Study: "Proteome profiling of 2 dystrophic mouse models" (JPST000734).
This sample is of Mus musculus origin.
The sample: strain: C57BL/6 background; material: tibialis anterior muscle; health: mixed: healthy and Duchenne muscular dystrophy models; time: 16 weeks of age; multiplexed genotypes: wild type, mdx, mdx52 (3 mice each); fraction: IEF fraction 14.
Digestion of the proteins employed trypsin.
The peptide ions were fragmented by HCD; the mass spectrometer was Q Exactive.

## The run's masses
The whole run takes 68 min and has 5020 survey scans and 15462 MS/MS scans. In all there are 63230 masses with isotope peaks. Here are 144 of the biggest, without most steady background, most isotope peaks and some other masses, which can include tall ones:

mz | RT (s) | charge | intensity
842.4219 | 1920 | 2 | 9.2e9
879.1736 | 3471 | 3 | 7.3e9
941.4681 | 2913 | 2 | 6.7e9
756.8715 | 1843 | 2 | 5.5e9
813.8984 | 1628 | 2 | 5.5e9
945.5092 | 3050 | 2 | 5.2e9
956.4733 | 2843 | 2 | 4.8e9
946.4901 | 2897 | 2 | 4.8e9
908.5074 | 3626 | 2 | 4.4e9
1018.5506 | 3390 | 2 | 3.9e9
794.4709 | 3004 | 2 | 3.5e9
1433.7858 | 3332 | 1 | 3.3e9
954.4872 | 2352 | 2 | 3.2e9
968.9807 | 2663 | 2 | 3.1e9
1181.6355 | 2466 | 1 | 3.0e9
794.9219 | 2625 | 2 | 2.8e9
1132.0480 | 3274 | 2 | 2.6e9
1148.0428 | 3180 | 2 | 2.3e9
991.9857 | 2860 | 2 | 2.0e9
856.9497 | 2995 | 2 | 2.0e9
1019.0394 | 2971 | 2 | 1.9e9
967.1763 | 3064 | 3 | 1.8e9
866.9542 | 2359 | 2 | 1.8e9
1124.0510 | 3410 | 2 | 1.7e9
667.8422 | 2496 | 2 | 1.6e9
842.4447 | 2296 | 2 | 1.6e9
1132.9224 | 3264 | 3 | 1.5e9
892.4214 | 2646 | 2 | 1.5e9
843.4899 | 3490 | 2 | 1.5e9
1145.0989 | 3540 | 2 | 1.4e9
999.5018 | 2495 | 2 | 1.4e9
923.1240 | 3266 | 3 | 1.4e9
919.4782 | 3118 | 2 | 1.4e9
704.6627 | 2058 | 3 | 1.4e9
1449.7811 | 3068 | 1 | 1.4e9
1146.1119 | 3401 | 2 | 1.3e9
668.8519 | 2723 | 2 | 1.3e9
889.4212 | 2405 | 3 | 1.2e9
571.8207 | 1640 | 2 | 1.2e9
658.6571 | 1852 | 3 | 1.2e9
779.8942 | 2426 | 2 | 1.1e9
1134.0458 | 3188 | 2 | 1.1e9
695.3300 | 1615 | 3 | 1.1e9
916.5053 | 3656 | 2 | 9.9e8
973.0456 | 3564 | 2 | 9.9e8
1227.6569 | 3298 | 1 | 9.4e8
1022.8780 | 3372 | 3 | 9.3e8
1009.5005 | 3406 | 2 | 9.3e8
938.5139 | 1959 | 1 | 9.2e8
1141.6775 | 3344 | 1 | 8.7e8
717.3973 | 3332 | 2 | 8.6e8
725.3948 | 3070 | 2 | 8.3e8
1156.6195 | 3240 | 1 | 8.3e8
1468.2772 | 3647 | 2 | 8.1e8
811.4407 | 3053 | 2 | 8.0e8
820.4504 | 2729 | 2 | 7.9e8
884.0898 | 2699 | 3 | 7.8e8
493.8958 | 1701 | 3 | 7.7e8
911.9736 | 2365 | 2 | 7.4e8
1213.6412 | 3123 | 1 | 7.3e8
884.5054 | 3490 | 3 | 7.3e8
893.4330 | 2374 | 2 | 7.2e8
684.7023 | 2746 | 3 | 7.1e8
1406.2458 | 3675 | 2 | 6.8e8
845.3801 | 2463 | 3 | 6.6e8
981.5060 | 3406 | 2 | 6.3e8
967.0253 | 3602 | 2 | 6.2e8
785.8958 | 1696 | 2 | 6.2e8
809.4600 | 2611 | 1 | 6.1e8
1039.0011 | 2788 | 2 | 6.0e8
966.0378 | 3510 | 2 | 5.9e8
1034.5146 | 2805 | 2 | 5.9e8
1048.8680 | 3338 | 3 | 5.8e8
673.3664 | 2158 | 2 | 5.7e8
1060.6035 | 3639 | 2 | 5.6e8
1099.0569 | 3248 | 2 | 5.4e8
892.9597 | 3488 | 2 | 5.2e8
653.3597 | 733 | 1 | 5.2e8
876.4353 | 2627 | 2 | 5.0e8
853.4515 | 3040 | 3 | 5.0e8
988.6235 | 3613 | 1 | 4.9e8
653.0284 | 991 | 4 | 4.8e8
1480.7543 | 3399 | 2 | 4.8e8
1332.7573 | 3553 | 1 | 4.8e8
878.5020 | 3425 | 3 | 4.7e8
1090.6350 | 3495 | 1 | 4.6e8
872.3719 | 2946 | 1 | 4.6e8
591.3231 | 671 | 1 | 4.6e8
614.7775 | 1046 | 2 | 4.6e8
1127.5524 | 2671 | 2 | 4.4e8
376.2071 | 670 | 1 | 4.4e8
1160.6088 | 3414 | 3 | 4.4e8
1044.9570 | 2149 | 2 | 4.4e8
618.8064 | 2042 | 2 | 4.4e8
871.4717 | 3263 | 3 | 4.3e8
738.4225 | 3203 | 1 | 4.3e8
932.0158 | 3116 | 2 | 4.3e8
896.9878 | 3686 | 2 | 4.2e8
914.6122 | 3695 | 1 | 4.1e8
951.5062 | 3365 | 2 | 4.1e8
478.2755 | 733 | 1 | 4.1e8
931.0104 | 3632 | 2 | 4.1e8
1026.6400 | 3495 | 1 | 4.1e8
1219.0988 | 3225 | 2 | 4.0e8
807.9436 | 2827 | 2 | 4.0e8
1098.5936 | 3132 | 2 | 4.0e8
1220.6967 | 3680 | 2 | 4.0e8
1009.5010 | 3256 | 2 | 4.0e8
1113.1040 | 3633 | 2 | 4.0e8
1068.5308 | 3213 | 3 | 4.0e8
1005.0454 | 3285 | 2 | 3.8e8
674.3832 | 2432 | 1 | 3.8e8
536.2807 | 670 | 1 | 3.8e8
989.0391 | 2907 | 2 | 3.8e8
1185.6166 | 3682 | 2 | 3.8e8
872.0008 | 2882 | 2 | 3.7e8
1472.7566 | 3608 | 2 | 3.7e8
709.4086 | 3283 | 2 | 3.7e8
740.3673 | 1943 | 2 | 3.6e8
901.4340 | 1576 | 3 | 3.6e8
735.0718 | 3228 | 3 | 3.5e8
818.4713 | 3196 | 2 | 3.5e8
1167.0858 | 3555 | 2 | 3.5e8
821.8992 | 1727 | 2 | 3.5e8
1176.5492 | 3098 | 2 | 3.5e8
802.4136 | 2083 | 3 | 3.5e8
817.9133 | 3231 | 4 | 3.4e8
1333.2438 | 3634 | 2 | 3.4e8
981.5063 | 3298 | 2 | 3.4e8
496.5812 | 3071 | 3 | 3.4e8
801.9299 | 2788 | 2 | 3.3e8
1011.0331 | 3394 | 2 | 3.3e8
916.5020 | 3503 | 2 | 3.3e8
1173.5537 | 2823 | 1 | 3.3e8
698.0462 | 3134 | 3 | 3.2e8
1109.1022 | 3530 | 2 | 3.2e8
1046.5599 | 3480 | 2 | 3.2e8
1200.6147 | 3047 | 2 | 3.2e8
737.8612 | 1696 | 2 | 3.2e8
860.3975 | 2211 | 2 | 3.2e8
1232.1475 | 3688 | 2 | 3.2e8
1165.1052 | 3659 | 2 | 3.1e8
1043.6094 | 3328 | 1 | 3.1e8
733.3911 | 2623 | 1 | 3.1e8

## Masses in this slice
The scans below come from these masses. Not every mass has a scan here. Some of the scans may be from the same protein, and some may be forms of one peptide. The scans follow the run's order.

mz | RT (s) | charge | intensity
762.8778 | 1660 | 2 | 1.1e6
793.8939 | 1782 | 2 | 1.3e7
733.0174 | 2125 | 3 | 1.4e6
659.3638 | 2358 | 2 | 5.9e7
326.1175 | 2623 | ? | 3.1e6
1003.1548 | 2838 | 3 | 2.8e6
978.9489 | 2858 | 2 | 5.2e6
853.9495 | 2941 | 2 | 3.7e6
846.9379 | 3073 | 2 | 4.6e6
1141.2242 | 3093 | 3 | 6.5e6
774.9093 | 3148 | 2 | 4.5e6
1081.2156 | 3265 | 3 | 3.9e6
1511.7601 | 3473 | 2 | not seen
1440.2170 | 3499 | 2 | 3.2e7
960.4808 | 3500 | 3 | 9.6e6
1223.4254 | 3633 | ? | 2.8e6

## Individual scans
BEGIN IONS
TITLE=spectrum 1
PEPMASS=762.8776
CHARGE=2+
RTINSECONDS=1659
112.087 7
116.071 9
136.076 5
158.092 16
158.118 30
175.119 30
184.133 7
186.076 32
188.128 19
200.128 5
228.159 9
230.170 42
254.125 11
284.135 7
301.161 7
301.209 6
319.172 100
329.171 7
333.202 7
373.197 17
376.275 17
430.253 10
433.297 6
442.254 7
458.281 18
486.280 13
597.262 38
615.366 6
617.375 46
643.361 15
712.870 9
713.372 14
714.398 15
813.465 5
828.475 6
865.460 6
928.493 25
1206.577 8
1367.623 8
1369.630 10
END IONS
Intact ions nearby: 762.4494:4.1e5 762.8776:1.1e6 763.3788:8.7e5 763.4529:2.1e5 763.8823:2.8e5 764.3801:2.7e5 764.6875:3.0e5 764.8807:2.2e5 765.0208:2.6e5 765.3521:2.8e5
Peptide matches: {"(tmt)-K(succ)GQAVDYDGSR": "probable"}
From: Protein disulfide-isomerase A4 (Pdia4, P08003)
Ion assignments: 112.09 [immonium R-NH3], 136.08 [immonium Y], 158.09 [y1-NH3], 175.12 [y1], 230.17 [intact tag], 301.16 [y3-H2O], 319.17 [y3], 458.28 [b1], 597.26 [y5], 615.37 [a3], 643.36 [b3], 714.40 [b4], 813.47 [b5], 928.49 [b6], 1206.58 [b8]

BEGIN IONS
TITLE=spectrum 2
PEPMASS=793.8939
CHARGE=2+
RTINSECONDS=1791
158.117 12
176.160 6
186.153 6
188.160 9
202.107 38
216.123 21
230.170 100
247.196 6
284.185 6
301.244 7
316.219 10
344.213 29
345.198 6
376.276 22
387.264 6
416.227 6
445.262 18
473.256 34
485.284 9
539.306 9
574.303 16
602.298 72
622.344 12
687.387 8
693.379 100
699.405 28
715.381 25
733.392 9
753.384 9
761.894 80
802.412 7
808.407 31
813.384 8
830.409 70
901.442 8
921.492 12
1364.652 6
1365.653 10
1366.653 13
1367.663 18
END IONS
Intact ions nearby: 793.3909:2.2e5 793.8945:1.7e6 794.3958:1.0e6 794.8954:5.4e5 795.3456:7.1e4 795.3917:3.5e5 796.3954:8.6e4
Peptide matches: {"(tmt)-NEELDAM(diox)M(ox)K(tmt)": "probable"}
From: Myosin regulatory light chain 11 (Myl11, P97457)
Ion assignments: 230.17 [intact tag], 316.22 [a1], 344.21 [b1], 376.28 [y1], 445.26 [a2], 473.26 [b2], 574.30 [a3], 602.30 [b3], 622.34 [y3-CH4SO], 687.39 [a4], 693.38 [y4-CH4SO], 715.38 [b4], 761.89 [precursor-CH4SO 2+], 802.41 [a5], 808.41 [y5-CH4SO], 813.38 [b5-NH3], 830.41 [b5], 901.44 [b6], 921.49 [y6-CH4SO]

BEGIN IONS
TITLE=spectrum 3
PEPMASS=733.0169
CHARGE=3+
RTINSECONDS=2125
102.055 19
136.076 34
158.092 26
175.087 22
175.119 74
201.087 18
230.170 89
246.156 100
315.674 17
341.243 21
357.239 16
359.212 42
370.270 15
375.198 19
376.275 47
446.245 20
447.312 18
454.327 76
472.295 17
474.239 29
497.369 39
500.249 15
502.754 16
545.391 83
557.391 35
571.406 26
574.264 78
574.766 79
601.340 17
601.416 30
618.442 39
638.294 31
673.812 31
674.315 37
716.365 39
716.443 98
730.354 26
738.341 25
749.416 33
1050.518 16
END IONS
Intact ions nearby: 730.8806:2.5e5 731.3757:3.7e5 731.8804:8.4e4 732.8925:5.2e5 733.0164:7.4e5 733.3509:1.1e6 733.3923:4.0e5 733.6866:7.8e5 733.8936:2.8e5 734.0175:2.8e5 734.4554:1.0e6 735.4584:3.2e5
Peptide matches: {"(tmt)-EDRW(ox)AEDQALYAEEAR": "favoured"}
From: Synemin (Synm, Q70IV5), if the peptide is right
Ion assignments: 102.06 [immonium E], 136.08 [immonium Y], 158.09 [y1-NH3], 175.12 [y1], 201.09 [internal AE], 230.17 [intact tag], 246.16 [y2], 315.67 [b3 2+], 359.21 [b1], 375.20 [y3], 446.25 [a2], 474.24 [b2], 574.26 [b7 2+], 574.77 [y10-NH3 2+], 638.29 [b8 2+], 673.81 [b9 2+], 674.32 [y12-H2O 2+], 730.35 [b10 2+], 738.34 [y6], 1050.52 [y9]

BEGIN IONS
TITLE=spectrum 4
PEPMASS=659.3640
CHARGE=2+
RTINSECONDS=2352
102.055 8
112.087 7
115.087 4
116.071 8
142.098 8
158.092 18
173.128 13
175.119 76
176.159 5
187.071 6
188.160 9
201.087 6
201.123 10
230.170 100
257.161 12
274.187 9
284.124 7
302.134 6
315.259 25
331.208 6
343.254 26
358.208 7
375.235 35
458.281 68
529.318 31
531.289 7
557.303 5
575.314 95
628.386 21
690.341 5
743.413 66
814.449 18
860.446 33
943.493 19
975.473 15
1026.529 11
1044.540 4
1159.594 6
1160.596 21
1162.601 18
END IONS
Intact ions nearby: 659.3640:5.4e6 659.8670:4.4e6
Peptide matches: {"(tmt)-IDAVDAETVR": "secure"}
From: Mitochondrial-processing peptidase subunit beta (Pmpcb, Q9CXT8)
Ion assignments: 102.06 [immonium E], 112.09 [immonium R-NH3], 158.09 [y1-NH3], 173.13 [internal TV-CO], 175.12 [y1], 187.07 [internal DA], 201.09 [internal AE], 201.12 [internal TV], 230.17 [intact tag], 257.16 [y2-NH3], 274.19 [y2], 284.12 [internal AET-H2O], 302.13 [internal AET], 315.26 [a1], 343.25 [b1], 358.21 [y3-NH3], 375.24 [y3], 458.28 [b2], 529.32 [b3], 557.30 [y5-H2O], 575.31 [y5], 628.39 [b4], 690.34 [y6], 743.41 [b5], 814.45 [b6], 860.45 [y8], 943.49 [b7], 975.47 [y9], 1026.53 [b8-H2O], 1044.54 [b8]

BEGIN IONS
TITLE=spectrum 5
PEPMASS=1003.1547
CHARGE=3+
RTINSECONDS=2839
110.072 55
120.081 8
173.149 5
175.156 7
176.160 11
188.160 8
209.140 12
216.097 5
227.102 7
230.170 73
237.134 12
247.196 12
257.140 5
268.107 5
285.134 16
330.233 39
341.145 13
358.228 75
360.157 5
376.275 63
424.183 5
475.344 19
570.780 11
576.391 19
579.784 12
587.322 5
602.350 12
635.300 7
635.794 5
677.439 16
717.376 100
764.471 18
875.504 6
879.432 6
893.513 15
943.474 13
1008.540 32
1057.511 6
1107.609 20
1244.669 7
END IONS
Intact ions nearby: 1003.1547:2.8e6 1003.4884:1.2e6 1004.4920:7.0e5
Peptide matches: {"(tmt)-QPFDPENTEEAEFHVDESTTVK(tmt)": "secure"}
From: Alpha-1-antitrypsin 1-4 (Serpina1d, Q00897)
Ion assignments: 110.07 [immonium H], 120.08 [immonium F], 209.14 [internal HV-CO], 216.10 [internal NT], 227.10 [internal PE], 230.17 [intact tag], 237.13 [internal HV], 257.14 [internal FH-CO], 285.13 [internal FH], 330.23 [a1], 341.15 [internal PEN], 358.23 [b1], 360.16 [internal PFD], 376.28 [y1], 475.34 [y2], 576.39 [y3], 602.35 [b3], 677.44 [y4], 717.38 [b4], 764.47 [y5], 875.50 [y6-H2O], 893.51 [y6], 943.47 [b6], 1008.54 [y7], 1057.51 [b7], 1107.61 [y8], 1244.67 [y9]

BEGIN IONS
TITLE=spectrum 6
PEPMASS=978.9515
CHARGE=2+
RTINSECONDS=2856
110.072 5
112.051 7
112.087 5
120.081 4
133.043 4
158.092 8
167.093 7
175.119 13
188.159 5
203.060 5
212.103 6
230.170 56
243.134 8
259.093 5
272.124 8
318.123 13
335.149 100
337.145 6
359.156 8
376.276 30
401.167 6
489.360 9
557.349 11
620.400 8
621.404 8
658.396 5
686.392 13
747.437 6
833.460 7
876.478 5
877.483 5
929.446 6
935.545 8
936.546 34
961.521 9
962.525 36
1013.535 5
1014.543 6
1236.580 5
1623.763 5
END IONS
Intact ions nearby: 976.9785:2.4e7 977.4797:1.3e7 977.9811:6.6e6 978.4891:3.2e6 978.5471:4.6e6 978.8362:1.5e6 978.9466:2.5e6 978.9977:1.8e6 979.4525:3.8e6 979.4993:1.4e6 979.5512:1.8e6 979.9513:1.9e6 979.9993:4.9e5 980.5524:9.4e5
Peptide matches: {"(tmt)-VK(succ)EFC(cam)ENLSADC(cam)R": "probable"}
From: Serine/threonine-protein phosphatase 2A 65 kDa regulatory subunit A alpha isoform (Ppp2r1a, Q76MZ3)
Ion assignments: 112.09 [immonium R-NH3], 120.08 [immonium F], 133.04 [immonium C(cam)], 158.09 [y1-NH3], 175.12 [y1], 230.17 [intact tag], 318.12 [y2-NH3], 335.15 [y2], 557.35 [b2], 658.40 [a3], 686.39 [b3], 833.46 [b4], 1236.58 [b7]

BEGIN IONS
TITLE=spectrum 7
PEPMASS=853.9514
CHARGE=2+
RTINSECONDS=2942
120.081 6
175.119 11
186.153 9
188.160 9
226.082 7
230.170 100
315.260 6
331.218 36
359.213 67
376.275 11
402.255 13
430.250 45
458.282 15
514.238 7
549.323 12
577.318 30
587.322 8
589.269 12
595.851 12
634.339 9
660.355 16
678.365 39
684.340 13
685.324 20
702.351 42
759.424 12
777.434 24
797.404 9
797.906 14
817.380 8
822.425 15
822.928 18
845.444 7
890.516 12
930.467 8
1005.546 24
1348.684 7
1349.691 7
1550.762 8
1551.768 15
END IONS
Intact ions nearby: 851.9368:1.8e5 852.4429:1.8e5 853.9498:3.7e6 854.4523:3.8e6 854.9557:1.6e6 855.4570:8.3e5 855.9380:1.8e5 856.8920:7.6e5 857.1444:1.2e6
Peptide matches: {"(tmt)-EAFTVIDQNRDGI": "secure"}
From: Myosin regulatory light chain 11 (Myl11, P97457)
Ion assignments: 120.08 [immonium F], 230.17 [intact tag], 331.22 [a1], 359.21 [b1], 402.26 [a2], 430.25 [b2], 514.24 [internal DQNR], 549.32 [a3], 577.32 [b3], 660.36 [b4-H2O], 678.37 [b4], 684.34 [y6-H2O], 685.32 [y6-NH3], 702.35 [y6], 759.42 [b5-H2O], 777.43 [b5], 817.38 [y7], 890.52 [b6], 930.47 [y8], 1005.55 [b7], 1348.68 [y12], 1349.69 [y12 isotope]

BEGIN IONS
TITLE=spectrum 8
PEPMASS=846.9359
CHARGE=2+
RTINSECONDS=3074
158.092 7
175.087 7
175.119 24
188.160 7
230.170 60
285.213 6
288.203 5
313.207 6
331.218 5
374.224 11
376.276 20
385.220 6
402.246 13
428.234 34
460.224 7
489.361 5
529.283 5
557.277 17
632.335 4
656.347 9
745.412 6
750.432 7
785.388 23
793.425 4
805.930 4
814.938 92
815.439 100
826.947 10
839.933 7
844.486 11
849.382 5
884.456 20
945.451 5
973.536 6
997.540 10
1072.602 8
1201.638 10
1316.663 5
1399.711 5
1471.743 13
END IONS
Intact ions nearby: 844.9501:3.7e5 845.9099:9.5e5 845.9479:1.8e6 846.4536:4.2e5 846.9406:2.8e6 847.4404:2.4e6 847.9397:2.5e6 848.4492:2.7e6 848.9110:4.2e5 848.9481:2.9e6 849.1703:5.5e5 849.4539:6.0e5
Peptide matches: {"(tmt)-M(ox)DEVEVLTENLR": "secure"}
From: Rabenosyn-5 (Rbsn, Q80Y56)
Ion assignments: 158.09 [y1-NH3], 175.12 [y1], 230.17 [intact tag], 288.20 [y2], 385.22 [y3-NH3], 402.25 [y3], 428.23 [b2-CH4SO], 557.28 [b3-CH4SO], 632.34 [y5], 656.35 [b4-CH4SO], 745.41 [y6], 785.39 [b5-CH4SO], 814.94 [precursor-CH4SO 2+], 815.44 [precursor-CH4SO 2+ isotope], 844.49 [y7], 849.38 [b5], 884.46 [b6-CH4SO], 973.54 [y8], 997.54 [b7-CH4SO], 1072.60 [y9], 1201.64 [y10], 1316.66 [y11]

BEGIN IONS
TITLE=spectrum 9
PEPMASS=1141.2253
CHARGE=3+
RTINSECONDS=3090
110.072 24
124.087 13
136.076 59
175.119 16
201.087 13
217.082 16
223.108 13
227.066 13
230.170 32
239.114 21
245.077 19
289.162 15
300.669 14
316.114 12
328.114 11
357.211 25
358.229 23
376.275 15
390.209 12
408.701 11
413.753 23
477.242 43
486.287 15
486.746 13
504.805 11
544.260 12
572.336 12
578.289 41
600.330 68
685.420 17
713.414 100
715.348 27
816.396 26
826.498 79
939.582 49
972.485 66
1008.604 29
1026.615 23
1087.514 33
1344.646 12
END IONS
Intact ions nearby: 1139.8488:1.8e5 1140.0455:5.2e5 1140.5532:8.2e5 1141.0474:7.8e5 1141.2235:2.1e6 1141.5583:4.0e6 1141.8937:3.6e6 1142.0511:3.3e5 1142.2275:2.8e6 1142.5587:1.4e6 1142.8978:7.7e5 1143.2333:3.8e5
Peptide matches: {"(tmt)-QQNLILSYAEDETDVEGTVN(deam)GVTHTSTGGR": "secure"}
From: DnaJ homolog subfamily A member 3, mitochondrial (Dnaja3, Q99M87)
Ion assignments: 110.07 [immonium H], 136.08 [immonium Y], 175.12 [y1], 201.09 [internal AE], 217.08 [internal TD], 227.07 [internal ED-H2O], 230.17 [intact tag], 239.11 [internal TH], 245.08 [internal ED], 289.16 [y3], 316.11 [internal AED], 358.23 [b1], 390.21 [y4], 408.70 [y8 2+], 477.24 [y5], 486.29 [b2], 486.75 [y10 2+], 544.26 [y11 2+], 572.34 [a3], 578.29 [y6], 600.33 [b3], 685.42 [a4], 713.41 [b4], 715.35 [y7], 816.40 [y8], 826.50 [b5], 939.58 [b6], 972.49 [y10], 1008.60 [b7-H2O], 1026.62 [b7], 1087.51 [y11], 1344.65 [y14]

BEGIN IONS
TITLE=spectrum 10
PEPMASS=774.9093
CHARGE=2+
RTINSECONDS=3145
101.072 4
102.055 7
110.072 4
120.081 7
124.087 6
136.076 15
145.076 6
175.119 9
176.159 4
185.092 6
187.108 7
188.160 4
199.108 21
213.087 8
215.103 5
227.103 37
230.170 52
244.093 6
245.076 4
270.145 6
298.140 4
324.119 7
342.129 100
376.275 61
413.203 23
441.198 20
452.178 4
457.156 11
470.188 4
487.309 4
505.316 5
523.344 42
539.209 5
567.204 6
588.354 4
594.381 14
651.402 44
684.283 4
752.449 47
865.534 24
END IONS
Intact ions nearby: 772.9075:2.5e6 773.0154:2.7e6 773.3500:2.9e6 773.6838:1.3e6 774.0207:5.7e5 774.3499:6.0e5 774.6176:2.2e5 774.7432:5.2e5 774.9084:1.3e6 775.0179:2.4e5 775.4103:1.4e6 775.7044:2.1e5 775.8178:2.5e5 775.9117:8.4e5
Peptide matches: {"GADPEDVITGAFK(tmt)": "secure"}
From: Myosin regulatory light chain 11 (Myl11, P97457)
Ion assignments: 101.07 [a2], 102.06 [immonium E], 120.08 [immonium F], 185.09 [internal DP-CO], 187.11 [internal DV-CO], 199.11 [internal PE-CO], 213.09 [internal DP], 215.10 [internal DV], 227.10 [internal PE], 230.17 [intact tag], 244.09 [b3], 245.08 [internal ED], 324.12 [internal DPE-H2O], 342.13 [internal DPE], 376.28 [y1], 441.20 [internal PEDV], 452.18 [b5-H2O], 457.16 [internal DPED], 470.19 [b5], 523.34 [y2], 567.20 [b6-H2O], 594.38 [y3], 651.40 [y4], 684.28 [b7], 752.45 [y5], 865.53 [y6]

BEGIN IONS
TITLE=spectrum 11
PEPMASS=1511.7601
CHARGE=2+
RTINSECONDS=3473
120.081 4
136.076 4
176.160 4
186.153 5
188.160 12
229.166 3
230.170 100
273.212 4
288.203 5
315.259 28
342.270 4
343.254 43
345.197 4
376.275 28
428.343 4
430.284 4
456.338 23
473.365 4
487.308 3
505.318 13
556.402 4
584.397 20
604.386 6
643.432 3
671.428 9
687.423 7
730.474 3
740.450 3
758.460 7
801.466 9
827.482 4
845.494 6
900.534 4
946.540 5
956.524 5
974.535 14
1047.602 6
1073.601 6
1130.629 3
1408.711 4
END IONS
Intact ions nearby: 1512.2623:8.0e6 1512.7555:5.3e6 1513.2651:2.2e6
Peptide matches: {"(tmt)-ILQSSSEVGYDAM(ox)LGDFVNM(ox)VEK(tmt)": "secure"}
From: 60 kDa heat shock protein, mitochondrial (Hspd1, P63038)
Ion assignments: 120.08 [immonium F], 136.08 [immonium Y], 230.17 [intact tag], 315.26 [a1], 343.25 [b1], 376.28 [y1], 428.34 [a2], 456.34 [b2], 487.31 [y2-H2O], 505.32 [y2], 556.40 [a3], 584.40 [b3], 604.39 [y3], 643.43 [a4], 671.43 [b4], 687.42 [y4-CH4SO], 740.45 [b5-H2O], 758.46 [b5], 801.47 [y5-CH4SO], 827.48 [b6-H2O], 845.49 [b6], 900.53 [y6-CH4SO], 946.54 [a7], 956.52 [b7-H2O], 974.54 [b7], 1047.60 [y7-CH4SO], 1073.60 [b8], 1130.63 [b9], 1408.71 [b11]

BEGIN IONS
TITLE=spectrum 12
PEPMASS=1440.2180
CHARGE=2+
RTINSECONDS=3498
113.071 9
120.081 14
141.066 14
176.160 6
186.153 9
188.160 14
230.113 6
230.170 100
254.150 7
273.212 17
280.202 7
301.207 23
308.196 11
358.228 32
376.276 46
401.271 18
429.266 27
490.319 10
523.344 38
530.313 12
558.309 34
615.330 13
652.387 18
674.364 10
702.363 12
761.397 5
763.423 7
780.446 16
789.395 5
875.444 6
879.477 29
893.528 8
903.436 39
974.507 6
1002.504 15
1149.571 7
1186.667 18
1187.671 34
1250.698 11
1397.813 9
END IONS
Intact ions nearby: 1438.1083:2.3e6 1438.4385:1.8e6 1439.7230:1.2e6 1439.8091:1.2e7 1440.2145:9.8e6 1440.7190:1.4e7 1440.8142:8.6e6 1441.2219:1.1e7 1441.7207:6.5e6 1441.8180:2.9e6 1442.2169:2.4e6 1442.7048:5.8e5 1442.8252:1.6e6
Peptide matches: {"(tmt)-AGAEGSSNVFSMFDQTQIQEFK(tmt)": "secure"}
From: Myosin regulatory light chain 11 (Myl11, P97457)
Ion assignments: 120.08 [immonium F], 230.11 [internal QT], 230.17 [intact tag], 273.21 [a1], 301.21 [b1], 358.23 [b2], 376.28 [y1], 401.27 [a3], 429.27 [b3], 523.34 [y2], 530.31 [a4], 558.31 [b4], 615.33 [b5], 652.39 [y3], 674.36 [a6], 702.36 [b6], 761.40 [a7], 763.42 [y4-NH3], 780.45 [y4], 789.40 [b7], 875.44 [a8], 893.53 [y5], 903.44 [b8], 974.51 [a9], 1002.50 [b9], 1149.57 [b10], 1250.70 [y8]

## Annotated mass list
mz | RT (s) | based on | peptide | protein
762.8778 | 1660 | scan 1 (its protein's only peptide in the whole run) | (tmt)-K(succ)GQAVDYDGSR | Pdia4 (rests on one peptide)
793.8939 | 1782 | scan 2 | (tmt)-NEELDAM(diox)M(ox)K(tmt) | Myl11
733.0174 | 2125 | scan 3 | (tmt)-EDRW(ox)AEDQALYAEEAR (uncertain) | Synm, if the peptide is right
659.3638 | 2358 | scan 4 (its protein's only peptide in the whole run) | (tmt)-IDAVDAETVR | Pmpcb (rests on one peptide)
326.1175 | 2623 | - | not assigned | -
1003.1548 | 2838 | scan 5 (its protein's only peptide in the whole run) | (tmt)-QPFDPENTEEAEFHVDESTTVK(tmt) | Serpina1d (rests on one peptide)
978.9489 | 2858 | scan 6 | (tmt)-VK(succ)EFC(cam)ENLSADC(cam)R | Ppp2r1a
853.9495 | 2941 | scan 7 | (tmt)-EAFTVIDQNRDGI | Myl11
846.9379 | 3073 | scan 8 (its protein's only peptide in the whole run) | (tmt)-M(ox)DEVEVLTENLR | Rbsn (rests on one peptide)
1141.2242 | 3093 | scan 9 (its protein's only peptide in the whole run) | (tmt)-QQNLILSYAEDETDVEGTVN(deam)GVTHTSTGGR | Dnaja3 (rests on one peptide)
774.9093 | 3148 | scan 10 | GADPEDVITGAFK(tmt) | Myl11
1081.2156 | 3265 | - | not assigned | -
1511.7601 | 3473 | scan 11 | (tmt)-ILQSSSEVGYDAM(ox)LGDFVNM(ox)VEK(tmt) | Hspd1
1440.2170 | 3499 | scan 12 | (tmt)-AGAEGSSNVFSMFDQTQIQEFK(tmt) | Myl11
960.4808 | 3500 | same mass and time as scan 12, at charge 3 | (tmt)-AGAEGSSNVFSMFDQTQIQEFK(tmt) | Myl11
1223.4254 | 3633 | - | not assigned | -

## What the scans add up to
- Scans 2, 7, 10 and 12: 4 peptides of Myosin regulatory light chain 11 (Myl11, P97457). These scans cover residues 10-44, 64-72 and 93-105 of its 169 residues.